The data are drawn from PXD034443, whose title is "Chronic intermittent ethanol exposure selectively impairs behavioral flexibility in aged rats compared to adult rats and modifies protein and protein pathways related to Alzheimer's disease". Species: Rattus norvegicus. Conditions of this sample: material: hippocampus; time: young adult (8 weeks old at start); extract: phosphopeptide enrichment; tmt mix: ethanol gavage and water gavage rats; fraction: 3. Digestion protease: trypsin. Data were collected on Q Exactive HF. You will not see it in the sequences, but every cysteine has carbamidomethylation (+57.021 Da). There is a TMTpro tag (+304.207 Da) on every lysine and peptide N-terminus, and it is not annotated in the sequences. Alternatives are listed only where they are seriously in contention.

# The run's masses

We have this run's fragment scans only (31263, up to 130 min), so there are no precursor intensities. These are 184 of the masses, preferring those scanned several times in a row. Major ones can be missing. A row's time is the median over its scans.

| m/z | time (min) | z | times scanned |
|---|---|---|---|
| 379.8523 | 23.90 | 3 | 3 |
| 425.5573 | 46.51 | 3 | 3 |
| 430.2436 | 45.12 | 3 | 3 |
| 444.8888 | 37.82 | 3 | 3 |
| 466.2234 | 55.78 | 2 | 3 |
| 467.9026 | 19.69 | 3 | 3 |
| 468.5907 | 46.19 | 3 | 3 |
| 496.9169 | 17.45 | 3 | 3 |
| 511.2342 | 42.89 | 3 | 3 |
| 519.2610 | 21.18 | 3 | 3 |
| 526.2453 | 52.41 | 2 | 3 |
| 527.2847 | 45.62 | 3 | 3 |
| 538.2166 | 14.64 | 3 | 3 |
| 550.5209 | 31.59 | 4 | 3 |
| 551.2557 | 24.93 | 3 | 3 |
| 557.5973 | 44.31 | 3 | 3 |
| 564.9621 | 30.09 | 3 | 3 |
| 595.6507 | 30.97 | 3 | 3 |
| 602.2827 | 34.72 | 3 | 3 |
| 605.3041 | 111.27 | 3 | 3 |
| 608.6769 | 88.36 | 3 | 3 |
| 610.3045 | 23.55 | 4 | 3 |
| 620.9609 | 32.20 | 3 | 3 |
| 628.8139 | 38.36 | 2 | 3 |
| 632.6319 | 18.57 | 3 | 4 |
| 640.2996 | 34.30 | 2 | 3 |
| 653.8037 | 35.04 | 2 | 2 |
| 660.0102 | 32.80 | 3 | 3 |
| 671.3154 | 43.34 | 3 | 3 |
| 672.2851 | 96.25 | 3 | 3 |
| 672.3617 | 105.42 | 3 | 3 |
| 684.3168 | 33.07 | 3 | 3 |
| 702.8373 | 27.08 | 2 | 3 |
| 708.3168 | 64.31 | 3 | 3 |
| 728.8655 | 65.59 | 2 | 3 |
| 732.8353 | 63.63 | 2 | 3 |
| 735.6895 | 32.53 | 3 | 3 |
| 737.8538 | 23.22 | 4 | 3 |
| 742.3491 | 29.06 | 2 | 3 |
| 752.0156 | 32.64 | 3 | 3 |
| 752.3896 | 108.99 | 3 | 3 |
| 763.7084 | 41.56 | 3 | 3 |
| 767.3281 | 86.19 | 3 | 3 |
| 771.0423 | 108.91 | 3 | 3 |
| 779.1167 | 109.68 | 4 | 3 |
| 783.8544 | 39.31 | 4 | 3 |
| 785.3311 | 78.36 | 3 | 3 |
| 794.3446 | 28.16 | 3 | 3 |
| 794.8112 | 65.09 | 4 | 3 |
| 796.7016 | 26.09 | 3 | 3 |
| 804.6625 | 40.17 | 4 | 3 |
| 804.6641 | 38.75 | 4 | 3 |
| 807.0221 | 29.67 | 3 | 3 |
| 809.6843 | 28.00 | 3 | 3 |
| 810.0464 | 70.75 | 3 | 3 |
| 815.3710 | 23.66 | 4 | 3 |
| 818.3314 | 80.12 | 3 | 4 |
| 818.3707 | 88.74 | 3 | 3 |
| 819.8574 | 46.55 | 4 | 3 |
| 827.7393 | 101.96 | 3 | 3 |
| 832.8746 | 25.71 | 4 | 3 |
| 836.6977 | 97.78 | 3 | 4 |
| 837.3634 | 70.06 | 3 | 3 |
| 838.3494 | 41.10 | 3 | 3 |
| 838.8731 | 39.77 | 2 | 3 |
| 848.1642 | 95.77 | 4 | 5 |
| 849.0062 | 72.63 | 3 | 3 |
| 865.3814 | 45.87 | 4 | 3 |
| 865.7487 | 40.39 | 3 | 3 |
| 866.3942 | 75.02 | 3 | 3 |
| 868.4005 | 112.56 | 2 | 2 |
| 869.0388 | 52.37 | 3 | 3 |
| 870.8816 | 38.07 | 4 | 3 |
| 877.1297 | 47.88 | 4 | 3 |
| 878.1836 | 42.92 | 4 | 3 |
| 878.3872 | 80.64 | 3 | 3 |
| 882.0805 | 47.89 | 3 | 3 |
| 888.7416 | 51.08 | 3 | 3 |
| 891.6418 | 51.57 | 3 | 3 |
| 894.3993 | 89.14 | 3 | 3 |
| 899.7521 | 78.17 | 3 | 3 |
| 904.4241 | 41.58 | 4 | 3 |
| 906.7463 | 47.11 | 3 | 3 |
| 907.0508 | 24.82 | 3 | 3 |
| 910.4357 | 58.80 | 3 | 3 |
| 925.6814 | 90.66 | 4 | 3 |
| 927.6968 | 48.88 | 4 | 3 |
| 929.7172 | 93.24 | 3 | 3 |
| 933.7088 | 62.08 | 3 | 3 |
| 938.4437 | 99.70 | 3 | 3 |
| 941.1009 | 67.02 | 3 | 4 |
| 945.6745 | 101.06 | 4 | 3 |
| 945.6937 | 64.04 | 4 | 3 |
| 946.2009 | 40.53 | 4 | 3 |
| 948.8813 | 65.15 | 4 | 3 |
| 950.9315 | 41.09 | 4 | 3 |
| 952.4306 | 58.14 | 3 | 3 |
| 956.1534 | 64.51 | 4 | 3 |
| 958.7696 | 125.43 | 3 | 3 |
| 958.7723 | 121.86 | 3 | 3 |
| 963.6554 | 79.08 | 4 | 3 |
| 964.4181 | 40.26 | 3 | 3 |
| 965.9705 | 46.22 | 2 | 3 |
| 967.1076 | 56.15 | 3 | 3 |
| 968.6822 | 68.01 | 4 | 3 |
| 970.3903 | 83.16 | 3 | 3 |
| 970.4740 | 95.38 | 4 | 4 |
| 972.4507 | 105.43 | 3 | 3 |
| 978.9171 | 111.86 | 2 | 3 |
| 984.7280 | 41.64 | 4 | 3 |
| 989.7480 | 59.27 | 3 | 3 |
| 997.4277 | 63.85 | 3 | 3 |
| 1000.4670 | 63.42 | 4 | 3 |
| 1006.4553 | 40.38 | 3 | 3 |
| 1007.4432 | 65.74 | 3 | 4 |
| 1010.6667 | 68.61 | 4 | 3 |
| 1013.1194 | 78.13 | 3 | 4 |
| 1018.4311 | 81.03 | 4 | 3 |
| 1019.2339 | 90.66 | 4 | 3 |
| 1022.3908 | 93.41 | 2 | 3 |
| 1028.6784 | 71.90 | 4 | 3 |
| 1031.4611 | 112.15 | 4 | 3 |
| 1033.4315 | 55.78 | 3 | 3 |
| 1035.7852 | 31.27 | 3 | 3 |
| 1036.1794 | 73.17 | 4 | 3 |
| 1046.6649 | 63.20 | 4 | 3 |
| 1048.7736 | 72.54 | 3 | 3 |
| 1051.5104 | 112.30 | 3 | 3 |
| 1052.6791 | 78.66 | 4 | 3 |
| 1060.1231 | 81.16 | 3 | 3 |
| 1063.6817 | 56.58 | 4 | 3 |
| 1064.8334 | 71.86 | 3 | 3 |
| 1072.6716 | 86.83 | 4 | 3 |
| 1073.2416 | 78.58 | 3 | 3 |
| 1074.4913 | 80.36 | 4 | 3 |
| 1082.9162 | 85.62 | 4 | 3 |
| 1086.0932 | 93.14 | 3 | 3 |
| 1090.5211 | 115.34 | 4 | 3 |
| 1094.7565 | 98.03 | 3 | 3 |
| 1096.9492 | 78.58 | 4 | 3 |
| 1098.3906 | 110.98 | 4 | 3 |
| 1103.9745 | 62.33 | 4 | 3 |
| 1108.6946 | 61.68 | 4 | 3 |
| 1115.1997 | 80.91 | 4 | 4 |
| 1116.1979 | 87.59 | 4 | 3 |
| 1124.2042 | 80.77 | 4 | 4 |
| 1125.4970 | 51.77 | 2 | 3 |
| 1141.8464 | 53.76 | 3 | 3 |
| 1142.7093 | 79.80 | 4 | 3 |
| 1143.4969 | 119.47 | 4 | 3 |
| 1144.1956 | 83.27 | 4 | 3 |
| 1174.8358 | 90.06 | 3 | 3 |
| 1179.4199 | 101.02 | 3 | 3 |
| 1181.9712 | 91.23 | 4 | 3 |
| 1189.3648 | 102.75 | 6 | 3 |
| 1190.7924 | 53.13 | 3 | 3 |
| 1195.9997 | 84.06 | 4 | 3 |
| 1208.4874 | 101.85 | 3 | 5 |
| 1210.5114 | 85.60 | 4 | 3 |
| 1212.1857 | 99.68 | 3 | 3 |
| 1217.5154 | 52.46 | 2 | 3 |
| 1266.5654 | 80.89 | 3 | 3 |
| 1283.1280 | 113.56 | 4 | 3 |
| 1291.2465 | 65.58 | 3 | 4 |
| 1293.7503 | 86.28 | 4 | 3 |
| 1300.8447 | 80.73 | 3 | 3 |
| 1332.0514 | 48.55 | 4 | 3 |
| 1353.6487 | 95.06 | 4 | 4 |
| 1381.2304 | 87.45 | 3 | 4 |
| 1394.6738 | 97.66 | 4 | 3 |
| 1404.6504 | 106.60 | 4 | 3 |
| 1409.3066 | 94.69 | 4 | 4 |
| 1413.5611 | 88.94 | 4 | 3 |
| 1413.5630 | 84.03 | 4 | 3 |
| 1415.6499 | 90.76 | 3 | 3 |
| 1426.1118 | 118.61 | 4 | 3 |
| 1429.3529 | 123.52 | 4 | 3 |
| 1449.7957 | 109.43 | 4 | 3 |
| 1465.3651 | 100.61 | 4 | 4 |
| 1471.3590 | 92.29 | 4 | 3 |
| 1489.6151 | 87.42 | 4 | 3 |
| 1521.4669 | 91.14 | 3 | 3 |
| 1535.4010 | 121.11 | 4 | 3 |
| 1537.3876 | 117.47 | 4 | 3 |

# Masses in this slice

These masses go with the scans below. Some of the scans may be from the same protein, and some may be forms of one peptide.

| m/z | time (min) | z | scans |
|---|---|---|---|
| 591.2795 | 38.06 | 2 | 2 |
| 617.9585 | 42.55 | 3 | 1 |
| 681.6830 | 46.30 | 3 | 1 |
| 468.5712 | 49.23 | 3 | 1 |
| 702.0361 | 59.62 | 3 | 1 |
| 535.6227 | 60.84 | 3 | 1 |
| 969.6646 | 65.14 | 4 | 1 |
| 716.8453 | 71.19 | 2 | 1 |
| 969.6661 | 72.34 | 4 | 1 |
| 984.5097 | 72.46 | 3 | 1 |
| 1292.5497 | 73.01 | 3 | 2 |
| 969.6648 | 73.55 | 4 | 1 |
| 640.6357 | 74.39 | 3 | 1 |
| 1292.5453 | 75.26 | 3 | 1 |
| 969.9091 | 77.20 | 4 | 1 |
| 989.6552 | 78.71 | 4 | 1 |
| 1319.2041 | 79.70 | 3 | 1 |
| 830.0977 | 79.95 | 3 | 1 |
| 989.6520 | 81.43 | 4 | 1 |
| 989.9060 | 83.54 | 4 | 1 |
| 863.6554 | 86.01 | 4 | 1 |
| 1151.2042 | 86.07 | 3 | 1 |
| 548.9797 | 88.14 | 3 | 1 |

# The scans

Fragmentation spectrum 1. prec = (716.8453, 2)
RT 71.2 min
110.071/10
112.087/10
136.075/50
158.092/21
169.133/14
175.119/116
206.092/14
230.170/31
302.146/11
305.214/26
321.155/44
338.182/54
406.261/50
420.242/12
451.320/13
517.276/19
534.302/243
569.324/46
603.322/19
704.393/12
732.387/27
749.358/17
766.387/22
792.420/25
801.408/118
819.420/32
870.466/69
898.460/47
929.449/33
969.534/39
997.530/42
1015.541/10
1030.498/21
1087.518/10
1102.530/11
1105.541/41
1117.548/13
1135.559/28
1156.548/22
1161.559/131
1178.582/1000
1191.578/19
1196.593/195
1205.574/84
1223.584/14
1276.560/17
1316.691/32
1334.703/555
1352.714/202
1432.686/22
Fragment annotation:
| m/z | ion |
|---|---|
| 534.302 | y4 |
| 801.408 | b4-H3PO4 |
| 175.119 | y1 |
| 338.182 | y2 |
| 406.261 | b1 |
| 136.075 | immonium Y |
| 898.460 | b5-H3PO4 |
| 569.324 | b2 |
| 321.155 | y2-NH3 |
| 997.530 | b6-H3PO4 |
| 929.449 | y7-H3PO4 |
| 732.387 | b3 |
| 305.214 | intact tag |
| 1432.686 | prec |
| 766.387 | y6-H3PO4 |
| 158.092 | y1-NH3 |
| 603.322 | y5-H3PO4 |
| 517.276 | y4-NH3 |
| 704.393 | a3 |
| 112.087 | immonium R-NH3 |
Candidate peptides:
1) TYYS[+79.9663]PVYR - very high, 99%

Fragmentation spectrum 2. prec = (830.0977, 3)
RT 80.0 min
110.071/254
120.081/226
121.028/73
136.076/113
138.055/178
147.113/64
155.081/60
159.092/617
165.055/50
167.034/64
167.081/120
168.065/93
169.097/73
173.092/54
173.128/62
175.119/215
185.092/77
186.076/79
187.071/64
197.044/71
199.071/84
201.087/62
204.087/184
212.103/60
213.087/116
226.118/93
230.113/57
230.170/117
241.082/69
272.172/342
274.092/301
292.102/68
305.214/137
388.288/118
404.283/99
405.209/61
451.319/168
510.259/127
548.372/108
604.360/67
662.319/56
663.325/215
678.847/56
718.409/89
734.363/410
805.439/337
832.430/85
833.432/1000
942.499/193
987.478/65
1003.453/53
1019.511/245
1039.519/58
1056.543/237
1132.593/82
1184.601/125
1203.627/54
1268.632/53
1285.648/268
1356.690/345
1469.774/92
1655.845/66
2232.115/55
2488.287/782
Fragment annotation:
| m/z | ion |
|---|---|
| 833.432 | b5 |
| 2488.287 | prec |
| 159.092 | immonium W |
| 734.363 | b4 |
| 1356.690 | y12 |
| 805.439 | y7 |
| 1285.648 | y11 |
| 110.071 | immonium H |
| 1019.511 | b6 |
| 1056.543 | y9 |
| 175.119 | y1 |
| 663.325 | b3 |
| 942.499 | y8 |
| 305.214 | intact tag |
| 1184.601 | y10 |
| 1469.774 | y13 |
| 718.409 | y6 |
| 1132.593 | b7 |
| 1655.845 | y14 |
| 187.071 | internal DA |
| 405.209 | y3 |
| 212.103 | internal TQ-H2O |
| 155.081 | internal AT-H2O |
| 1039.519 | y9-NH3 |
| 230.113 | internal TQ |
| 678.847 | y12++ |
| 173.092 | internal AT |
| 1203.627 | b8 |
| 1268.632 | y11-NH3 |
Candidate peptides:
1) ENDAVWLATQNHSTLVTER - very high, 99%

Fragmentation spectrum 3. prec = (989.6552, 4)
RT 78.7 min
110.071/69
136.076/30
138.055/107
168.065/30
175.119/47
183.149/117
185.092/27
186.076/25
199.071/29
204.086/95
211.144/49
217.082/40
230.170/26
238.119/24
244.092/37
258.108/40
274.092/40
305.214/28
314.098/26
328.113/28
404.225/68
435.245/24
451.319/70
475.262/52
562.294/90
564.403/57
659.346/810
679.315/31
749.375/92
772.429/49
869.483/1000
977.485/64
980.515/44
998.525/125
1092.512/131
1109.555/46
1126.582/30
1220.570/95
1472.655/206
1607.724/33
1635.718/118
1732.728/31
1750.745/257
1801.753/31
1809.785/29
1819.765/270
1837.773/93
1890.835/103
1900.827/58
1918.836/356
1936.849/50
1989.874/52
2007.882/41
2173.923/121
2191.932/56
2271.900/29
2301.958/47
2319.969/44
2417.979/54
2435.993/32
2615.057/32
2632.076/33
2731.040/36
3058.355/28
Fragment annotation:
| m/z | ion |
|---|---|
| 869.483 | y9 |
| 659.346 | y7 |
| 1918.836 | b14-H2O |
| 1819.765 | b13-H2O |
| 1750.745 | b12 |
| 1472.655 | b10 |
| 1092.512 | b7 |
| 998.525 | y10 |
| 1635.718 | b11 |
| 183.149 | internal PL-CO |
| 1220.570 | b8 |
| 1837.773 | b13 |
| 749.375 | b4 |
| 562.294 | y6 |
| 110.071 | immonium H |
| 404.225 | y4 |
| 977.485 | b6 |
| 2191.932 | b17-H3PO4 |
| 1989.874 | b15-H2O |
| 475.262 | y5 |
| 1936.849 | b14 |
| 211.144 | internal PL |
| 772.429 | y8 |
| 175.119 | y1 |
| 1109.555 | y11-NH3 |
| 980.515 | y10-H2O |
| 2007.882 | b15 |
| 258.108 | internal QE |
| 244.092 | internal DQ |
| 1607.724 | a11 |
| 2435.993 | b19-H3PO4 |
| 679.315 | b9++ |
| 1732.728 | b12-H2O |
| 1126.582 | y11 |
| 136.076 | immonium Y |
| 2271.900 | b17-H2O |
| 1809.785 | a13 |
| 305.214 | intact tag |
| 185.092 | internal PS |
| 435.245 | y9++ |
Candidate peptides:
1) NQSDLDDQHDYDSVAS[+79.9663]DEDT[+79.9663]DQEPLPSAGATR - high, 95%

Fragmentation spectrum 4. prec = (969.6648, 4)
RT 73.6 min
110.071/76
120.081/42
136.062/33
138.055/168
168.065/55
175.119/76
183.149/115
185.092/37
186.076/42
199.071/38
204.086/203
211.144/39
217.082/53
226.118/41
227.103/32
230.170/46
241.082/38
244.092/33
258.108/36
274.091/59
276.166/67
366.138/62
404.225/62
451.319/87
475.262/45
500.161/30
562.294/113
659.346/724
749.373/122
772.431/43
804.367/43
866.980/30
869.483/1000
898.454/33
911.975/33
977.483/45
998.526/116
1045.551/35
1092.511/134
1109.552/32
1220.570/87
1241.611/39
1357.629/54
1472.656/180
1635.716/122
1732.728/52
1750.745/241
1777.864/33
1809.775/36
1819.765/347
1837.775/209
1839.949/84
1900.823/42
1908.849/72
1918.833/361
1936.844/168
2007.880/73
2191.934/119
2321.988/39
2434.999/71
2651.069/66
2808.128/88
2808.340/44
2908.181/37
Against scan 3, the neutral mass is about 79.96 Da lighter. Recurring here: that scan's y1, y4, y5, y6, y7, y8, y9 and y10.
Fragment annotation:
| m/z | ion |
|---|---|
| 869.483 | y9 |
| 659.346 | y7 |
| 1918.833 | b14-H2O |
| 1819.765 | b13-H2O |
| 1750.745 | b12 |
| 1837.775 | b13 |
| 1472.656 | b10 |
| 1936.844 | b14 |
| 1092.511 | b7 |
| 1635.716 | b11 |
| 749.373 | b4 |
| 2191.934 | b17-H3PO4 |
| 998.526 | y10 |
| 183.149 | internal PL-CO |
| 562.294 | y6 |
| 1220.570 | b8 |
| 175.119 | y1 |
| 110.071 | immonium H |
| 2007.880 | b15 |
| 1908.849 | a14 |
| 276.166 | y2 |
| 404.225 | y4 |
| 1357.629 | b9 |
| 217.082 | internal DT |
| 1732.728 | b12-H2O |
| 977.483 | b6 |
| 475.262 | y5 |
| 772.431 | y8 |
| 211.144 | internal PL |
| 1241.611 | y12 |
| 199.071 | internal DT-H2O |
| 185.092 | internal PS |
| 1809.775 | a13 |
| 258.108 | internal QE |
| 244.092 | internal DQ |
| 227.103 | internal EP |
| 1109.552 | y11-NH3 |
Candidate peptides:
1) NQSDLDDQHDYDSVAS[+79.9663]DEDTDQEPLPSAGATR - moderate, 80%
2) NQSDLDDQHDYDSVASDEDT[+79.9663]DQEPLPSAGATR - very low, 15%

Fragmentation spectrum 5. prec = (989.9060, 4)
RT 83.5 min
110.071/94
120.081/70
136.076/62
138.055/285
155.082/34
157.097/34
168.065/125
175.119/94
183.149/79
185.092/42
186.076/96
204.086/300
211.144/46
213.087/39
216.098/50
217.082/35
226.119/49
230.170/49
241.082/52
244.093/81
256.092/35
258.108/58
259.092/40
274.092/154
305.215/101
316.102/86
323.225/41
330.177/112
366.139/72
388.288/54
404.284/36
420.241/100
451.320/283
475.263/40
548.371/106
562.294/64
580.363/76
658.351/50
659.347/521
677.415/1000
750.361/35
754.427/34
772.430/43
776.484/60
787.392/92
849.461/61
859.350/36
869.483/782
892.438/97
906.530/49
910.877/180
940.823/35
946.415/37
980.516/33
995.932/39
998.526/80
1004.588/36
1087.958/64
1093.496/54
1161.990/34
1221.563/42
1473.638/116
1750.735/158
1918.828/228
Relative to scan 3, the neutral mass is about 1.00 Da heavier. Shared peaks include that scan's y1, y5, y6, y7, y8, y9 and y10. Shifted by that mass: scan 3's b4 to 750.361, b7 to 1093.496, b8 to 1221.563, b10 to 1473.638.
Fragment annotation:
| m/z | ion |
|---|---|
| 869.483 | y9 |
| 659.347 | y7 |
| 910.877 | b13-H3PO4++ |
| 1473.638 | b10 |
| 330.177 | y7++ |
| 305.215 | intact tag |
| 420.241 | b1 |
| 110.071 | immonium H |
| 175.119 | y1 |
| 998.526 | y10 |
| 562.294 | y6 |
| 136.076 | immonium Y |
| 1093.496 | b7 |
| 216.098 | internal SAG |
| 772.430 | y8 |
| 1221.563 | b8 |
| 475.263 | y5 |
| 995.932 | b15-H3PO4++ |
| 750.361 | b4 |
| 754.427 | y8-H2O |
| 980.516 | y10-H2O |
Candidate peptides:
1) N[+0.9840]QSDLDDQHDYDS[+79.9663]VASDEDT[+79.9663]DQEPLPSAGATR - high, 90%

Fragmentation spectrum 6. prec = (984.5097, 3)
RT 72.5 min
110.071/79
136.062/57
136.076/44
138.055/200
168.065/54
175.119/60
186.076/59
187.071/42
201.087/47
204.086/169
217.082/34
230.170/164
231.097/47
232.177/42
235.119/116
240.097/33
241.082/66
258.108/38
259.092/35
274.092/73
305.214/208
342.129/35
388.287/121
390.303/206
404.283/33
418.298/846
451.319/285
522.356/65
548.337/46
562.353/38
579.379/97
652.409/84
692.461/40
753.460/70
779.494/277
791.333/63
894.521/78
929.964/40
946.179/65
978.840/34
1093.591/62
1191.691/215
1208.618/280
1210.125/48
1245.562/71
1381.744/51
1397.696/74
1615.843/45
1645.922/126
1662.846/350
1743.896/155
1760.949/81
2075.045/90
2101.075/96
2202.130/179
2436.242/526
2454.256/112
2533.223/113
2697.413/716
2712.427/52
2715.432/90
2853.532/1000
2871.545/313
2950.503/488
Fragment annotation:
| m/z | ion |
|---|---|
| 418.298 | b1 |
| 2436.242 | y21-H3PO4 |
| 1662.846 | b14-H3PO4 |
| 451.319 | y1 |
| 1208.618 | b9 |
| 779.494 | y4 |
| 1191.691 | y8 |
| 305.214 | intact tag |
| 390.303 | a1 |
| 2202.130 | y19-H3PO4 |
| 1743.896 | y13 |
| 1645.922 | y13-H3PO4 |
| 235.119 | internal PH |
| 579.379 | y2 |
| 2101.075 | y18-H3PO4 |
| 2075.045 | b18-H3PO4 |
| 652.409 | b3 |
| 1760.949 | y14-H3PO4 |
| 110.071 | immonium H |
| 894.521 | y5 |
| 753.460 | b4 |
| 1093.591 | b8 |
| 1615.843 | y11 |
| 187.071 | internal AD |
| 692.461 | y3 |
| 929.964 | y14++ |
| 562.353 | y2-NH3 |
| 978.840 | prec-NH3+++ |
Candidate peptides:
1) LPHTGPADDGATRS[+79.9663]PSIDSIQK - high, 95%

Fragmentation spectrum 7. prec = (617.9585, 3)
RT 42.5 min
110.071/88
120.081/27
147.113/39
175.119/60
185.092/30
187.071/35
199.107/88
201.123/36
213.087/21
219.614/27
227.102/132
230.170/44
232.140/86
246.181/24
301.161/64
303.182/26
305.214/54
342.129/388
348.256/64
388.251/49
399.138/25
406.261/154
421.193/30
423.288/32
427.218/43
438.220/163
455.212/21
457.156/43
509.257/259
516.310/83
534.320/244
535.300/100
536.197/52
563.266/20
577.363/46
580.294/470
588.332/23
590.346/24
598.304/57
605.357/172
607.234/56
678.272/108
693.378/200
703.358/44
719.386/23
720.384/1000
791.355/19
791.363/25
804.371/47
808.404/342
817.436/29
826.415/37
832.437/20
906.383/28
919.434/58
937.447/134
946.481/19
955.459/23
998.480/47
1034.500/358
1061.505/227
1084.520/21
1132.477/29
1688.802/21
Fragment annotation:
| m/z | ion |
|---|---|
| 720.384 | b4 |
| 580.294 | y6-H3PO4 |
| 342.129 | internal DPE |
| 1034.500 | y10-H3PO4 |
| 808.404 | y8-H3PO4 |
| 509.257 | y5-H3PO4 |
| 534.320 | b2 |
| 1061.505 | b7 |
| 693.378 | y7-H3PO4 |
| 605.357 | b3 |
| 438.220 | y4-H3PO4 |
| 406.261 | b1 |
| 937.447 | y9-H3PO4 |
| 227.102 | internal PE |
| 678.272 | y6 |
| 110.071 | immonium H |
| 199.107 | internal PE-CO |
| 232.140 | y2 |
| 516.310 | b2-H2O |
| 301.161 | y3-H3PO4 |
| 175.119 | y1 |
| 607.234 | y5 |
| 305.214 | intact tag |
| 536.197 | y4 |
| 577.363 | a3 |
| 703.358 | b4-NH3 |
| 457.156 | internal DPED |
| 187.071 | internal AD |
| 185.092 | internal DP-CO |
| 1132.477 | y10 |
| 817.436 | b5 |
| 906.383 | y8 |
| 219.614 | y4-H3PO4++ |
| 399.138 | y3 |
| 588.332 | b3-NH3 |
| 455.212 | internal PEDI |
| 213.087 | internal DP |
| 791.355 | y7 |
| 946.481 | b6 |
Candidate peptides:
1) TQADPEDIAAHS[+79.9663]GR - very high, 99%

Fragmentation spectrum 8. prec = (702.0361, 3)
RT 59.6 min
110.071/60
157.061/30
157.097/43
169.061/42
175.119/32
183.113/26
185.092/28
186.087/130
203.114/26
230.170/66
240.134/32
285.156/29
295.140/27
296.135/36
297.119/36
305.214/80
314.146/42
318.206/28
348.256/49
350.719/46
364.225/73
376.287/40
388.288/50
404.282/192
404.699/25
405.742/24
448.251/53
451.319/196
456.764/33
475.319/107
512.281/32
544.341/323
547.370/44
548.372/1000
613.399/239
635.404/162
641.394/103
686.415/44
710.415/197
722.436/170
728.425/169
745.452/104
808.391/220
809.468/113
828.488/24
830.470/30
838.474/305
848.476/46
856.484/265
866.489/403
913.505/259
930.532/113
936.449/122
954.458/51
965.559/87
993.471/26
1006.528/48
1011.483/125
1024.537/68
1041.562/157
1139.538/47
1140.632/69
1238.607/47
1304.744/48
Fragment annotation:
| m/z | ion |
|---|---|
| 548.372 | y2 |
| 866.489 | y6 |
| 544.341 | b3-H3PO4 |
| 856.484 | b6-H3PO4 |
| 913.505 | b7-H3PO4 |
| 808.391 | b5-H2O |
| 451.319 | y1 |
| 404.282 | b1 |
| 722.436 | y4 |
| 728.425 | b5-H3PO4 |
| 635.404 | y3 |
| 1041.562 | b8-H3PO4 |
| 186.087 | internal QG |
| 1011.483 | b7 |
| 936.449 | b6-H2O |
| 809.468 | y5 |
| 475.319 | b2 |
| 641.394 | b4-H3PO4 |
| 965.559 | y7 |
| 305.214 | intact tag |
| 1140.632 | b9-H3PO4 |
| 954.458 | b6 |
| 1139.538 | b8 |
| 1238.607 | b9 |
| 848.476 | y6-H2O |
| 157.097 | internal VG |
| 314.146 | internal QGQ |
| 376.287 | a1 |
| 285.156 | internal GQV |
| 185.092 | internal PS |
| 318.206 | y3++ |
| 993.471 | b7-H2O |
Candidate peptides:
1) VAS[+79.9663]PSQGQVGSSSPK - very high, 99%

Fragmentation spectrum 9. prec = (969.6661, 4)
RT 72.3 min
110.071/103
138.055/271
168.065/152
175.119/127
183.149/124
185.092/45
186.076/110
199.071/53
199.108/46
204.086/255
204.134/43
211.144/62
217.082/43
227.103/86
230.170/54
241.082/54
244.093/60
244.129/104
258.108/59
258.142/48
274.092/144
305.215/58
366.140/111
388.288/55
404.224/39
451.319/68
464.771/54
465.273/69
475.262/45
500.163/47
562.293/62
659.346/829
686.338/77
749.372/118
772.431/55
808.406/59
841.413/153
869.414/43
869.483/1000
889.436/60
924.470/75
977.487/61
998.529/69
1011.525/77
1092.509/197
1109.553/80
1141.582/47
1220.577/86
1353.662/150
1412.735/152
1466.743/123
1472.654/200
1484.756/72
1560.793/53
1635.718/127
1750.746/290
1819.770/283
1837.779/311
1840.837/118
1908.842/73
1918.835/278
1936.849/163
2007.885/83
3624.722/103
Compared with scan 3, this peptide measures about 79.96 Da lighter. Recurring here: that scan's y1, y4, y5, y6, y7, y8, y9 and y10.
Fragment annotation:
| m/z | ion |
|---|---|
| 869.483 | y9 |
| 659.346 | y7 |
| 1837.779 | b13 |
| 1750.746 | b12 |
| 1819.770 | b13-H2O |
| 1918.835 | b14-H2O |
| 1472.654 | b10 |
| 1092.509 | b7 |
| 1936.849 | b14 |
| 175.119 | y1 |
| 1635.718 | b11 |
| 183.149 | internal PL-CO |
| 749.372 | b4 |
| 110.071 | immonium H |
| 227.103 | internal EP |
| 1220.577 | b8 |
| 2007.885 | b15 |
| 1109.553 | y11-NH3 |
| 1908.842 | a14 |
| 998.529 | y10 |
| 562.293 | y6 |
| 211.144 | internal PL |
| 977.487 | b6 |
| 244.093 | internal DQ |
| 258.108 | internal QE |
| 305.215 | intact tag |
| 772.431 | y8 |
| 199.071 | internal DT-H2O |
| 199.108 | internal EP-CO |
| 475.262 | y5 |
| 185.092 | internal PS |
| 217.082 | internal DT |
| 404.224 | y4 |
Candidate peptides:
1) NQSDLDDQHDYDSVAS[+79.9663]DEDTDQEPLPSAGATR - low, 55%
2) NQSDLDDQHDYDSVASDEDT[+79.9663]DQEPLPSAGATR - low, 40%

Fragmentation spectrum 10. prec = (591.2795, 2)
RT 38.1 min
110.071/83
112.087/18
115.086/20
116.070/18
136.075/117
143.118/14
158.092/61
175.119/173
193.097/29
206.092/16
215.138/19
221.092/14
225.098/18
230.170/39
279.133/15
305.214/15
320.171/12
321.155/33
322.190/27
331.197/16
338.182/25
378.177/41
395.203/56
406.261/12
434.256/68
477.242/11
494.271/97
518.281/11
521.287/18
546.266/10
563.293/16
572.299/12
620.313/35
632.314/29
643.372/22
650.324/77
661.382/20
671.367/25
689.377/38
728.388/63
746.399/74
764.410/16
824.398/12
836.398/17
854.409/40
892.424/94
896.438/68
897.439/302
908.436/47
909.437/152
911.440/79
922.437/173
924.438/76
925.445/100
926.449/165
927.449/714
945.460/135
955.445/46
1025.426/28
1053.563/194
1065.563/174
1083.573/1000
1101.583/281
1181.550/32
Fragment annotation:
| m/z | ion |
|---|---|
| 175.119 | y1 |
| 136.075 | immonium Y |
| 494.271 | y4 |
| 650.324 | y6-H3PO4 |
| 746.399 | b5-H3PO4 |
| 434.256 | b1 |
| 158.092 | y1-NH3 |
| 395.203 | y3 |
| 378.177 | y3-NH3 |
| 689.377 | b4-H3PO4 |
| 321.155 | y2-NH3 |
| 1181.550 | prec |
| 338.182 | y2 |
| 112.087 | immonium R-NH3 |
| 521.287 | b2 |
| 563.293 | y5-H3PO4 |
| 305.214 | intact tag |
| 320.171 | y2-H2O |
| 406.261 | a1 |
| 477.242 | y4-NH3 |
Candidate peptides:
1) ESS[+79.9663]VGYR - very high, 98%

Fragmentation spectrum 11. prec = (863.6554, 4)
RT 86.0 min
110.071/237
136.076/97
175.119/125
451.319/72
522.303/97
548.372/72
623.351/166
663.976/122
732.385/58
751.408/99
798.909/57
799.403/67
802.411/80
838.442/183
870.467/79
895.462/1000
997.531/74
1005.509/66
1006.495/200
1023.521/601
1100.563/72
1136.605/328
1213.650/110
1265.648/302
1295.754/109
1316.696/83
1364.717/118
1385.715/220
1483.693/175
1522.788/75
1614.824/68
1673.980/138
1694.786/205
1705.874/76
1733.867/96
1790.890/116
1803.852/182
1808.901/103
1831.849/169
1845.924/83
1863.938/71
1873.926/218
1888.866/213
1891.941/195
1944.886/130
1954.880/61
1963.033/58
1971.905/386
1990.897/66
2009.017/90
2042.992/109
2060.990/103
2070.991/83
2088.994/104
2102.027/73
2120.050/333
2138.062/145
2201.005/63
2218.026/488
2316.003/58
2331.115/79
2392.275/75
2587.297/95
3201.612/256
Fragment annotation:
| m/z | ion |
|---|---|
| 895.462 | y8 |
| 1023.521 | y9 |
| 2218.026 | b16-H3PO4 |
| 1136.605 | y10 |
| 1265.648 | y11 |
| 110.071 | immonium H |
| 1888.866 | b13-H3PO4 |
| 1694.786 | b11-H3PO4 |
| 1006.495 | y9-NH3 |
| 838.442 | y7 |
| 1483.693 | b9-H3PO4 |
| 1831.849 | b12-H3PO4 |
| 623.351 | y5 |
| 175.119 | y1 |
| 1364.717 | y12 |
| 2088.994 | b15-H3PO4 |
| 751.408 | y6 |
| 522.303 | y4 |
| 136.076 | immonium Y |
| 1316.696 | b8-H3PO4 |
| 2331.115 | b17-H3PO4 |
| 1522.788 | y14 |
| 997.531 | b6-H3PO4 |
| 1005.509 | y9-H2O |
| 2316.003 | b16 |
| 732.385 | b3 |
Candidate peptides:
1) TYYS[+79.9663]PVYRS[+79.9663]PNHGTVELQGSQTALYR - very high, 98%

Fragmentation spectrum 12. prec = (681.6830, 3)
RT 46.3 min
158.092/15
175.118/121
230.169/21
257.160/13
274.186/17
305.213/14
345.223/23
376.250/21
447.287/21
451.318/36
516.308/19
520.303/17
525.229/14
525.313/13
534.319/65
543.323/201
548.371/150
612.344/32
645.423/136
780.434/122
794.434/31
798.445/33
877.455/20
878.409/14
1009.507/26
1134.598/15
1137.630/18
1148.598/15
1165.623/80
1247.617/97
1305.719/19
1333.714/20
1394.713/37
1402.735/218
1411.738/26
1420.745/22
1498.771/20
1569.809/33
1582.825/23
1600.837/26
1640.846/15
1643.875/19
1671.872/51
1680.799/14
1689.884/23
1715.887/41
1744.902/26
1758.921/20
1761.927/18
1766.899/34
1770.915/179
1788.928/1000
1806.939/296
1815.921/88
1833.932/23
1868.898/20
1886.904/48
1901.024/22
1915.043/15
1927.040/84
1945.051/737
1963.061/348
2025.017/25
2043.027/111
Fragment annotation:
| m/z | ion |
|---|---|
| 1402.735 | b11-H3PO4 |
| 543.323 | y5 |
| 780.434 | y8-H3PO4 |
| 175.118 | y1 |
| 2043.027 | prec |
| 1165.623 | b8 |
| 534.319 | b3 |
| 1671.872 | b14-H3PO4 |
| 1569.809 | y15-H3PO4 |
| 612.344 | y6-H3PO4 |
| 794.434 | b5 |
| 1600.837 | b13-H3PO4 |
| 1411.738 | y13-H3PO4 |
| 345.223 | y3 |
| 376.250 | b1 |
| 447.287 | b2 |
| 1333.714 | b10 |
| 1498.771 | y14-H3PO4 |
| 516.308 | b3-H2O |
| 1305.719 | a10 |
| 1137.630 | a8 |
| 274.186 | y2 |
| 1148.598 | b8-NH3 |
| 158.092 | y1-NH3 |
| 878.409 | y8 |
| 305.213 | intact tag |
| 1680.799 | b13-H2O |
| 525.313 | y5-H2O |
| 257.160 | y2-NH3 |
Candidate peptides:
1) AASPYSQRPAS[+79.9663]PTAVR - very high, 99%

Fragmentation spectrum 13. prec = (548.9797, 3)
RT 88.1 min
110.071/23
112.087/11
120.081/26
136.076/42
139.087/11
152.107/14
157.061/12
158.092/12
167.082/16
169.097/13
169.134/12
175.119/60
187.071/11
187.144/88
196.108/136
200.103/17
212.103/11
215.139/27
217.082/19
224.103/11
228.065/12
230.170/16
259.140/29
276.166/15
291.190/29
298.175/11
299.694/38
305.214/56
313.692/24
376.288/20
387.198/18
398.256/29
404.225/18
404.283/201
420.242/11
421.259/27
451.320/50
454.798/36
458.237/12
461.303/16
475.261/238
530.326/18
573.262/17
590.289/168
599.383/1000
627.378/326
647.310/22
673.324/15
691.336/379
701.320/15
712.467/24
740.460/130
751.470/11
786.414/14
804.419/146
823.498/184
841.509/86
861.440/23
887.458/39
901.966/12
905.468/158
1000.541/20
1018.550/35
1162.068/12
Fragment annotation:
| m/z | ion |
|---|---|
| 599.383 | a4 |
| 691.336 | y6 |
| 627.378 | b4 |
| 475.261 | y4 |
| 404.283 | b1 |
| 823.498 | b6-H2O |
| 590.289 | y5 |
| 905.468 | y8 |
| 804.419 | y7 |
| 740.460 | b5 |
| 187.144 | internal LT-CO |
| 841.509 | b6 |
| 175.119 | y1 |
| 305.214 | intact tag |
| 887.458 | y8-H2O |
| 1018.550 | y9 |
| 259.140 | y2-NH3 |
| 215.139 | internal LT |
| 712.467 | a5 |
| 376.288 | a1 |
| 1000.541 | y9-H2O |
| 217.082 | internal TD |
| 387.198 | y3-NH3 |
| 404.225 | y3 |
| 530.326 | b3 |
| 573.262 | y5-NH3 |
| 200.103 | internal AQ |
| 461.303 | b2 |
| 167.082 | internal S[-18.0106]P |
| 673.324 | y6-H2O |
| 276.166 | y2 |
| 786.414 | y7-H2O |
| 458.237 | y4-NH3 |
| 158.092 | y1-NH3 |
| 112.087 | immonium R-NH3 |
| 187.071 | internal DA |
| 139.087 | internal S[-18.0106]P-CO |
| 224.103 | internal GS[-18.0106]P |
Candidate peptides:
1) VGS[-18.0106]PLTLTDAQTR - high, 90%

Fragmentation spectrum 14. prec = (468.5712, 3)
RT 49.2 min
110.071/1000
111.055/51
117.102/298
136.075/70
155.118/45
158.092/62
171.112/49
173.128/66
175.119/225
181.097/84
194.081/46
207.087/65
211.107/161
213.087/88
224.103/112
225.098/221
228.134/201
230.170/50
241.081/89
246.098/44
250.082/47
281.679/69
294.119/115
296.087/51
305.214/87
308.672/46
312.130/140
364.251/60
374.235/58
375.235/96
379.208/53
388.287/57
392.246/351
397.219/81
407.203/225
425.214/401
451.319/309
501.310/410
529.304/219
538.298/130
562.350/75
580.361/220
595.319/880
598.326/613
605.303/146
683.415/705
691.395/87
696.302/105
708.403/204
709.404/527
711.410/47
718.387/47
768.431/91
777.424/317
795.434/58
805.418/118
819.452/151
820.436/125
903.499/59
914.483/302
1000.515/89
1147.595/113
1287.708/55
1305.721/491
Fragment annotation:
| m/z | ion |
|---|---|
| 110.071 | immonium H |
| 595.319 | y5 |
| 598.326 | b3-H3PO4 |
| 501.310 | a2 |
| 392.246 | b1 |
| 777.424 | y7-H3PO4 |
| 914.483 | y8-H3PO4 |
| 175.119 | y1 |
| 529.304 | b2 |
| 708.403 | y6 |
| 538.298 | y4 |
| 696.302 | b3 |
| 375.235 | y3 |
| 768.431 | b5-H3PO4 |
| 305.214 | intact tag |
| 136.075 | immonium Y |
| 158.092 | y1-NH3 |
| 364.251 | a1 |
| 171.112 | internal IG |
| 711.410 | b4-H3PO4 |
Candidate peptides:
1) SHS[+79.9663]IGYSIR - very high, 99%

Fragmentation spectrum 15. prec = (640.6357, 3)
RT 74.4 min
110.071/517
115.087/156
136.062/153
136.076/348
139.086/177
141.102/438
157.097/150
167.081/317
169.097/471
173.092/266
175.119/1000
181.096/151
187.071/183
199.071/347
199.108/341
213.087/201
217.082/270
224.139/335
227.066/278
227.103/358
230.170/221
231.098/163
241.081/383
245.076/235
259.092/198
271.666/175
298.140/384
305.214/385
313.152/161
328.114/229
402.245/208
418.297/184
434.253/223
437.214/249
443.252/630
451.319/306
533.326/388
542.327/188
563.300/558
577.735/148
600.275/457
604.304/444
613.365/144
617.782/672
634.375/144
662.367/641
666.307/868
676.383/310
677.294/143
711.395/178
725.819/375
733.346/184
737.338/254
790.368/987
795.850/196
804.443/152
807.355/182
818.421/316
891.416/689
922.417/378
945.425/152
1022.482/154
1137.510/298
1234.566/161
Fragment annotation:
| m/z | ion |
|---|---|
| 175.119 | y1 |
| 790.368 | y7 |
| 891.416 | y8 |
| 662.367 | b3 |
| 604.304 | y5 |
| 533.326 | b2 |
| 305.214 | intact tag |
| 818.421 | b5-H3PO4 |
| 402.245 | y3 |
| 418.297 | b1 |
| 733.346 | y6 |
| 634.375 | a3 |
Candidate peptides:
1) IDES[+79.9663]SLTGESDQVR - moderate, 65%
2) IDESS[+79.9663]LTGESDQVR - very low, 35%

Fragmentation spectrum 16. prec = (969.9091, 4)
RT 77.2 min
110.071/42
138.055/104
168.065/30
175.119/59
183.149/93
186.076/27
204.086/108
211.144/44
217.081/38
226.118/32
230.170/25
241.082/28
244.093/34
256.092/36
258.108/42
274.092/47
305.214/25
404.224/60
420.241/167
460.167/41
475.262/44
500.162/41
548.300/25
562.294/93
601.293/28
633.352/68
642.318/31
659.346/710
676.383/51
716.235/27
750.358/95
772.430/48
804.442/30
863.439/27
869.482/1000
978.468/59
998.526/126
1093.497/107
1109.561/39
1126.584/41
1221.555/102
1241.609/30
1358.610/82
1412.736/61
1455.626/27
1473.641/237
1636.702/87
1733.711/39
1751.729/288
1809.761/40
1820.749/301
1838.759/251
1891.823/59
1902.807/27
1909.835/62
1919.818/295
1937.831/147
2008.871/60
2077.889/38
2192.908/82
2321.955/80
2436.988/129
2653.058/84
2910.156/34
Compared with scan 5, the neutral mass is about 79.99 Da lighter. Shared peaks include that scan's b1, y1, y5, y6, y7, y8, y9 and y10.
Fragment annotation:
| m/z | ion |
|---|---|
| 869.482 | y9 |
| 659.346 | y7 |
| 1820.749 | b13-H3PO4 |
| 1919.818 | b14-H3PO4 |
| 420.241 | b1 |
| 2436.988 | b19-H3PO4 |
| 998.526 | y10 |
| 183.149 | internal PL-CO |
| 562.294 | y6 |
| 2653.058 | b21-H3PO4 |
| 2192.908 | b17-H3PO4 |
| 2321.955 | b18-H3PO4 |
| 404.224 | y4 |
| 175.119 | y1 |
| 772.430 | y8 |
| 211.144 | internal PL |
| 475.262 | y5 |
| 110.071 | immonium H |
| 258.108 | internal QE |
| 460.167 | internal DTDQ |
| 1126.584 | y11 |
| 1733.711 | b12-H3PO4 |
| 1109.561 | y11-NH3 |
| 217.081 | internal DT |
| 2077.889 | b16-H3PO4 |
| 2910.156 | b23-H3PO4 |
| 244.093 | internal DQ |
| 642.318 | y7-NH3 |
| 1241.609 | y12 |
| 1455.626 | b10-H3PO4 |
| 305.214 | intact tag |
| 548.300 | b2 |
Candidate peptides:
1) N[+0.9840]QS[+79.9663]DLDDQHDYDSVASDEDTDQEPLPSAGATR - high, 90%

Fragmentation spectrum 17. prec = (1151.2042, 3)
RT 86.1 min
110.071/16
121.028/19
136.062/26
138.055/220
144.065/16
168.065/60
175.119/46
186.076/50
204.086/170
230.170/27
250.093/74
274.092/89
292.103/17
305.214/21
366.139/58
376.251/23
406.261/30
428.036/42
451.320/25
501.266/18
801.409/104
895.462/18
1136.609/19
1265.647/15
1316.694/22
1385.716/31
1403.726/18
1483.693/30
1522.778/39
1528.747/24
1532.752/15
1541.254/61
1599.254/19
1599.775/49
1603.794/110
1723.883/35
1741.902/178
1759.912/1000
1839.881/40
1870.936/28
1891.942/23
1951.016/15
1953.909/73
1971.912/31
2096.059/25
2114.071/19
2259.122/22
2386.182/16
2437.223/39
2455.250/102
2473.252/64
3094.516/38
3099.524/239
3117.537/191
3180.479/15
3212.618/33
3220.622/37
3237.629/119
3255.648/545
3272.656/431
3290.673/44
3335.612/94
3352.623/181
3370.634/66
The same neutral mass as scan 11, at another charge and at about the same time. Recurring here: scan 11's y1, y8, y10, y11 and y14.
Fragment annotation:
| m/z | ion |
|---|---|
| 801.409 | b4-H3PO4 |
| 2455.250 | y22-H3PO4 |
| 175.119 | y1 |
| 1522.778 | y14 |
| 1483.693 | b9-H3PO4 |
| 406.261 | b1 |
| 1870.936 | y17 |
| 2096.059 | y19-H3PO4 |
| 2259.122 | y20-H3PO4 |
| 1316.694 | b8-H3PO4 |
| 305.214 | intact tag |
| 1136.609 | y10 |
| 895.462 | y8 |
| 110.071 | immonium H |
| 1265.647 | y11 |
Candidate peptides:
1) TYYS[+79.9663]PVYRS[+79.9663]PNHGTVELQGSQTALYR - high, 90%

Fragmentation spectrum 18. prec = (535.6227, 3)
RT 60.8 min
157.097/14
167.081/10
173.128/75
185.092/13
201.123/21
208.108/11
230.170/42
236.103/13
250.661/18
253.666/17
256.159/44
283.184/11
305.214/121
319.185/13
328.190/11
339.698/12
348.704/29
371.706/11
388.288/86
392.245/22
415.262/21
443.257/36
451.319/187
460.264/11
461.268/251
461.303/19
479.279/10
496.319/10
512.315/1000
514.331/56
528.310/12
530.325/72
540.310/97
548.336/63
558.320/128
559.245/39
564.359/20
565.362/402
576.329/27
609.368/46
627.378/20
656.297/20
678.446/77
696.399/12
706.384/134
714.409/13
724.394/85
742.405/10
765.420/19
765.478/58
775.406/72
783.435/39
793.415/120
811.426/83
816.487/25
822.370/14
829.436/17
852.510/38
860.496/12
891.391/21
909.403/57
Fragment annotation:
| m/z | ion |
|---|---|
| 565.362 | y2 |
| 461.268 | b2-H3PO4 |
| 451.319 | y1 |
| 558.320 | b3-H3PO4 |
| 305.214 | intact tag |
| 678.446 | y3 |
| 548.336 | y2-NH3 |
| 765.478 | y4 |
| 909.403 | b6-H2O |
| 559.245 | b2 |
| 852.510 | y5 |
| 392.245 | b1 |
| 656.297 | b3 |
| 829.436 | b6-H3PO4 |
| 822.370 | b5-H2O |
| 283.184 | y2++ |
| 742.405 | b5-H3PO4 |
Candidate peptides:
1) SS[+79.9663]PPSSLNK - very high, 98%

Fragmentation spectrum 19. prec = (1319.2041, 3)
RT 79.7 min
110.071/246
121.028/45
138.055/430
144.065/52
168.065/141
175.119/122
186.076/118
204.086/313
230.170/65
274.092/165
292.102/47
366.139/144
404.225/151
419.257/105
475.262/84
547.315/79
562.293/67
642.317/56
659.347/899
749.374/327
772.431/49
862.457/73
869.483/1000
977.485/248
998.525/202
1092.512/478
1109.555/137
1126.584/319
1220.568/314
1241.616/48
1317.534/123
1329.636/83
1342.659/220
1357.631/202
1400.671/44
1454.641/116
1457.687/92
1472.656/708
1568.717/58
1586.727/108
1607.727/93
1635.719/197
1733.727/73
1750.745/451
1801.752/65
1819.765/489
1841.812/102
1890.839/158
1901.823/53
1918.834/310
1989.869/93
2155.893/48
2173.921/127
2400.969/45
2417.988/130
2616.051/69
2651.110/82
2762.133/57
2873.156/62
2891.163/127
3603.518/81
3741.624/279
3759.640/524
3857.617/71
Same neutral mass as scan 3, at another charge. A modification may sit on another residue here, which would move the fragments between the two sites. Recurring here: scan 3's y4, y5, y6, y7, y8, y9, y10 and y11.
Fragment annotation:
| m/z | ion |
|---|---|
| 869.483 | y9 |
| 659.347 | y7 |
| 1472.656 | b10 |
| 1819.765 | b13-H3PO4 |
| 1092.512 | b7 |
| 1750.745 | b12 |
| 749.374 | b4 |
| 1126.584 | y11 |
| 1220.568 | b8 |
| 1918.834 | b14-H3PO4 |
| 977.485 | b6 |
| 110.071 | immonium H |
| 1342.659 | y13 |
| 1357.631 | b9 |
| 998.525 | y10 |
| 1635.719 | b11 |
| 404.225 | y4 |
| 1109.555 | y11-NH3 |
| 175.119 | y1 |
| 1454.641 | b10-H2O |
| 1586.727 | y15 |
| 419.257 | b1 |
| 1841.812 | y18-H3PO4 |
| 1607.727 | a11 |
| 1989.869 | b15-H3PO4 |
| 1457.687 | y14 |
| 475.262 | y5 |
| 1329.636 | a9 |
| 547.315 | b2 |
| 862.457 | b5 |
| 1733.727 | b12-NH3 |
| 562.293 | y6 |
| 1568.717 | y15-H2O |
| 642.317 | y7-NH3 |
| 772.431 | y8 |
| 1241.616 | y12 |
Candidate peptides:
1) NQSDLDDQHDYDS[+79.9663]VAS[+79.9663]DEDTDQEPLPSAGATR - very high, 99%

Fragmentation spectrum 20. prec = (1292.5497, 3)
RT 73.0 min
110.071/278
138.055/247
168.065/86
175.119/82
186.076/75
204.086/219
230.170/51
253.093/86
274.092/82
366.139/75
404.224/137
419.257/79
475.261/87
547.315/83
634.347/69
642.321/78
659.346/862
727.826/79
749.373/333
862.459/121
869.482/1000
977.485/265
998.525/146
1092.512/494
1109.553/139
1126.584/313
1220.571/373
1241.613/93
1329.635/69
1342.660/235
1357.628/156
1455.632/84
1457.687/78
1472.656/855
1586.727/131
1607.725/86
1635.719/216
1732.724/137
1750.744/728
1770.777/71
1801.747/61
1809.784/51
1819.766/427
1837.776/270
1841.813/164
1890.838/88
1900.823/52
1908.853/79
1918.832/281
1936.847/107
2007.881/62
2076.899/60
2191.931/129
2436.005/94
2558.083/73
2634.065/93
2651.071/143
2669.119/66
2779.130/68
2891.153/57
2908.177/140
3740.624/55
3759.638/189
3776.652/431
Relative to scan 19, the neutral mass is about 79.96 Da lighter. Shared peaks include scan 19's y7, y9, y10, y11, y12, y13, y14 and y15.
Fragment annotation:
| m/z | ion |
|---|---|
| 869.482 | y9 |
| 659.346 | y7 |
| 1472.656 | b10 |
| 1750.744 | b12 |
| 1092.512 | b7 |
| 1819.766 | b13-H2O |
| 1220.571 | b8 |
| 749.373 | b4 |
| 1126.584 | y11 |
| 1918.832 | b14-H2O |
| 110.071 | immonium H |
| 1837.776 | b13 |
| 977.485 | b6 |
| 1342.660 | y13 |
| 1635.719 | b11 |
| 1841.813 | y18-H3PO4 |
| 1357.628 | b9 |
| 998.525 | y10 |
| 1109.553 | y11-NH3 |
| 404.224 | y4 |
| 1732.724 | b12-H2O |
| 1586.727 | y15 |
| 2191.931 | b17-H3PO4 |
| 862.459 | b5 |
| 1936.847 | b14 |
| 2436.005 | b19-H3PO4 |
| 1241.613 | y12 |
| 475.261 | y5 |
| 253.093 | internal HD |
| 1607.725 | a11 |
| 1455.632 | b10-NH3 |
| 547.315 | b2 |
| 175.119 | y1 |
| 1908.853 | a14 |
| 727.826 | b10-H2O++ |
| 419.257 | b1 |
| 642.321 | y7-NH3 |
| 1457.687 | y14 |
| 2558.083 | y24-H3PO4 |
| 1770.777 | y17-H3PO4 |
| 634.347 | b3 |
| 1329.635 | a9 |
| 2007.881 | b15 |
| 2076.899 | b16-H3PO4 |
| 1809.784 | a13 |
Candidate peptides:
1) NQSDLDDQHDYDSVAS[+79.9663]DEDTDQEPLPSAGATR - very high, 99%

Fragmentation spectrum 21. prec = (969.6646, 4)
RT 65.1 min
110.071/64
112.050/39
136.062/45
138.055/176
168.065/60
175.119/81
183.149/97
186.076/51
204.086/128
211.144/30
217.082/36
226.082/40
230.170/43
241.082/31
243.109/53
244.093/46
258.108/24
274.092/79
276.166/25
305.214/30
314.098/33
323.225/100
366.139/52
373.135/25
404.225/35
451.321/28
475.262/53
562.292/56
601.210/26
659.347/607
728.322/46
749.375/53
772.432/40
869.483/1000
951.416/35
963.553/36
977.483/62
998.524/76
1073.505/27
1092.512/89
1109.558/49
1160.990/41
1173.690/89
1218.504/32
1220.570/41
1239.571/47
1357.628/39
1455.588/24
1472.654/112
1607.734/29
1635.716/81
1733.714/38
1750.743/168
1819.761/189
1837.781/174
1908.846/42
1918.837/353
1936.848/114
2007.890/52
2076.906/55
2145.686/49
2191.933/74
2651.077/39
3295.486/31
The same neutral mass as scan 20, at another charge, but 8 min earlier. The peaks in common include that scan's b14, b15, y1, y4, y5, y7, y9 and y10.
Fragment annotation:
| m/z | ion |
|---|---|
| 869.483 | y9 |
| 659.347 | y7 |
| 1918.837 | b14-H2O |
| 1819.761 | b13-H2O |
| 1837.781 | b13 |
| 1750.743 | b12 |
| 1936.848 | b14 |
| 1472.654 | b10 |
| 183.149 | internal PL-CO |
| 1092.512 | b7 |
| 1635.716 | b11 |
| 175.119 | y1 |
| 998.524 | y10 |
| 2191.933 | b17-H3PO4 |
| 110.071 | immonium H |
| 977.483 | b6 |
| 562.292 | y6 |
| 2076.906 | b16-H3PO4 |
| 749.375 | b4 |
| 475.262 | y5 |
| 2007.890 | b15 |
| 1109.558 | y11-NH3 |
| 728.322 | b10-NH3++ |
| 244.093 | internal DQ |
| 1908.846 | a14 |
| 1160.990 | b18-H3PO4++ |
| 1220.570 | b8 |
| 772.432 | y8 |
| 1357.628 | b9 |
| 1733.714 | b12-NH3 |
| 217.082 | internal DT |
| 404.225 | y4 |
| 1218.504 | b19-H3PO4++ |
| 305.214 | intact tag |
| 211.144 | internal PL |
| 276.166 | y2 |
| 373.135 | internal DQE |
| 258.108 | internal QE |
Candidate peptides:
1) NQSDLDDQHDYDSVAS[+79.9663]DEDTDQEPLPSAGATR - very high, 98%

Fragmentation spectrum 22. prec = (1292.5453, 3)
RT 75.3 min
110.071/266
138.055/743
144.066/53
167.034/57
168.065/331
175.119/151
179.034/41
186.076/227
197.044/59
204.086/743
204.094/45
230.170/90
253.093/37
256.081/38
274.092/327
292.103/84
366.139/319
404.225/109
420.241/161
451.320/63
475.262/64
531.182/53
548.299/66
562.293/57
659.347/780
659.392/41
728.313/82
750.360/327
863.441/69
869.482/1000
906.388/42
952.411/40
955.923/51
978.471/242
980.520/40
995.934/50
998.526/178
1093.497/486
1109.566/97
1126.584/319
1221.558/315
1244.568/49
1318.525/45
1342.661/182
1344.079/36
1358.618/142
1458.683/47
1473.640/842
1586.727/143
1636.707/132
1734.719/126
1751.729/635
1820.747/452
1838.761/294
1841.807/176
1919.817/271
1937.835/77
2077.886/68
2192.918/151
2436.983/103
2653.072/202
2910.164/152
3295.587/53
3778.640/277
The same precursor as scan 20, but 2 min later. A modification may sit on another residue here, which would move the fragments between the two sites. The peaks in common include scan 20's y4, y5, y7, y9, y10, y11, y13 and y15.
Fragment annotation:
| m/z | ion |
|---|---|
| 869.482 | y9 |
| 659.347 | y7 |
| 1126.584 | y11 |
| 110.071 | immonium H |
| 1342.661 | y13 |
| 998.526 | y10 |
| 1841.807 | y18-H2O |
| 175.119 | y1 |
| 1586.727 | y15 |
| 404.225 | y4 |
| 1109.566 | y11-NH3 |
| 475.262 | y5 |
| 562.293 | y6 |
| 531.182 | internal HDYD |
| 980.520 | y10-H2O |
| 1344.079 | y25-NH3++ |
Candidate peptides:
1) NQS[+79.9663]DLDDQHDYDSVASDEDTDQEPLPSAGATR - moderate, 75%
2) NQSDLDDQHDYDSVAS[+79.9663]DEDTDQEPLPSAGATR - very low, 10%

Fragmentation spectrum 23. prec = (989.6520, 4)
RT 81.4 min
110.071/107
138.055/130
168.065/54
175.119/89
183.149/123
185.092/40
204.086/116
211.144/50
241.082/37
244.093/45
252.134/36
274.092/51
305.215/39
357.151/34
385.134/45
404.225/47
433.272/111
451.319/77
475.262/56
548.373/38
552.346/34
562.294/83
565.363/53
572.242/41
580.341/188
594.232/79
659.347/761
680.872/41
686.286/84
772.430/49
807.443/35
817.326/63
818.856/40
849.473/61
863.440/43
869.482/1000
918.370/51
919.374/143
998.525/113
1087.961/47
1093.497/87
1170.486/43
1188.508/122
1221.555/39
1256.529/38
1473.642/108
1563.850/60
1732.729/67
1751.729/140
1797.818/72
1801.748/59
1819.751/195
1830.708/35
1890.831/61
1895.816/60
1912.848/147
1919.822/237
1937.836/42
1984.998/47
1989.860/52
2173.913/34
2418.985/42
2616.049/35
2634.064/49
Fragment annotation:
| m/z | ion |
|---|---|
| 869.482 | y9 |
| 659.347 | y7 |
| 1819.751 | b13-H3PO4 |
| 183.149 | internal PL-CO |
| 998.525 | y10 |
| 110.071 | immonium H |
| 175.119 | y1 |
| 562.294 | y6 |
| 1732.729 | b12-H3PO4 |
| 475.262 | y5 |
| 1989.860 | b15-H3PO4 |
| 211.144 | internal PL |
| 772.430 | y8 |
| 404.225 | y4 |
| 244.093 | internal DQ |
| 185.092 | internal PS |
| 305.215 | intact tag |
| 1830.708 | b12 |
Candidate peptides:
1) NQS[+79.9663]DLDDQHDYDSVAS[+79.9663]DEDTDQEPLPSAGATR - low, 40%
2) NQS[+79.9663]DLDDQHDYDSVASDEDT[+79.9663]DQEPLPSAGATR - very low, 30%
3) NQS[+79.9663]DLDDQHDYDS[+79.9663]VASDEDTDQEPLPSAGATR - very low, 15%

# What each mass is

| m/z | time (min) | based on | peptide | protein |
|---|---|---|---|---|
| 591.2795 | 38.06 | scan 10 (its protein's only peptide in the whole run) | ESS[+79.9663]VGYR | Rin1 (rests on one peptide) |
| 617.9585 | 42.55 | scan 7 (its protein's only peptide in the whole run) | TQADPEDIAAHS[+79.9663]GR | Nemf (rests on one peptide) |
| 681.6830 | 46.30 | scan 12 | AASPYSQRPAS[+79.9663]PTAVR | Pkp4 |
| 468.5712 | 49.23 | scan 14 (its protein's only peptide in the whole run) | SHS[+79.9663]IGYSIR | Tpd52l1 (rests on one peptide) |
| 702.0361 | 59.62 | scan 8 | VAS[+79.9663]PSQGQVGSSSPK | Pkp4 |
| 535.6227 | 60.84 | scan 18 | SS[+79.9663]PPSSLNK | Atp2b2 |
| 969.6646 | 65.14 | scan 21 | NQSDLDDQHDYDSVAS[+79.9663]DEDTDQEPLPSAGATR | Git1 |
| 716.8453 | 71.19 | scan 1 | TYYS[+79.9663]PVYR | Pkp4 |
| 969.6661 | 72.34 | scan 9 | NQSDLDDQHDYDSVAS[+79.9663]DEDTDQEPLPSAGATR (site uncertain) | Git1 |
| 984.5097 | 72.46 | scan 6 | LPHTGPADDGATRS[+79.9663]PSIDSIQK | Pkp4 |
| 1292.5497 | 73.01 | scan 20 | NQSDLDDQHDYDSVAS[+79.9663]DEDTDQEPLPSAGATR | Git1 |
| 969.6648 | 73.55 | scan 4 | NQSDLDDQHDYDSVAS[+79.9663]DEDTDQEPLPSAGATR (site uncertain) | Git1 |
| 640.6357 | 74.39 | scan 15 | IDES[+79.9663]SLTGESDQVR (site uncertain) | Atp2b2 |
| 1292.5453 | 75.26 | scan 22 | NQS[+79.9663]DLDDQHDYDSVASDEDTDQEPLPSAGATR (site uncertain) | Git1 |
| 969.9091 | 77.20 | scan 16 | N[+0.9840]QS[+79.9663]DLDDQHDYDSVASDEDTDQEPLPSAGATR | Git1 |
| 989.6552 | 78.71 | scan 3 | NQSDLDDQHDYDSVAS[+79.9663]DEDT[+79.9663]DQEPLPSAGATR | Git1 |
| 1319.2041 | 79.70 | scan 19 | NQSDLDDQHDYDS[+79.9663]VAS[+79.9663]DEDTDQEPLPSAGATR | Git1 |
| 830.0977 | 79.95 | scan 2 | ENDAVWLATQNHSTLVTER | Git1 |
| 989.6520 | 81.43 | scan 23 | NQS[+79.9663]DLDDQHDYDSVAS[+79.9663]DEDTDQEPLPSAGATR (site uncertain) | Git1 |
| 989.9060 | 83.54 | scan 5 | N[+0.9840]QSDLDDQHDYDS[+79.9663]VASDEDT[+79.9663]DQEPLPSAGATR | Git1 |
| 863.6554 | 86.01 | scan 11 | TYYS[+79.9663]PVYRS[+79.9663]PNHGTVELQGSQTALYR | Pkp4 |
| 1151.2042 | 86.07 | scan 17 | TYYS[+79.9663]PVYRS[+79.9663]PNHGTVELQGSQTALYR | Pkp4 |
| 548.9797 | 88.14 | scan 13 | VGS[-18.0106]PLTLTDAQTR | Pkp4 |

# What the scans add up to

- Scans 1, 6, 8, 11, 12, 13 and 17: 6 peptides of Plakophilin 4 (Pkp4, F1M2K6). These scans cover residues 226-241, 267-294, 374-399 and 452-473 of its 1146 residues.
- Scans 2, 3, 4, 5, 9, 16, 19, 20, 21, 22 and 23: 2 peptides of ARF GTPase-activating protein GIT1 (Git1, Q9Z272). These scans cover residues 300-318 and 382-413 of its 770 residues.
- Scans 15 and 18: 2 peptides of Plasma membrane calcium-transporting ATPase 2 (Atp2b2, P11506). These scans cover residues 236-249 and 1200-1208 of its 1243 residues.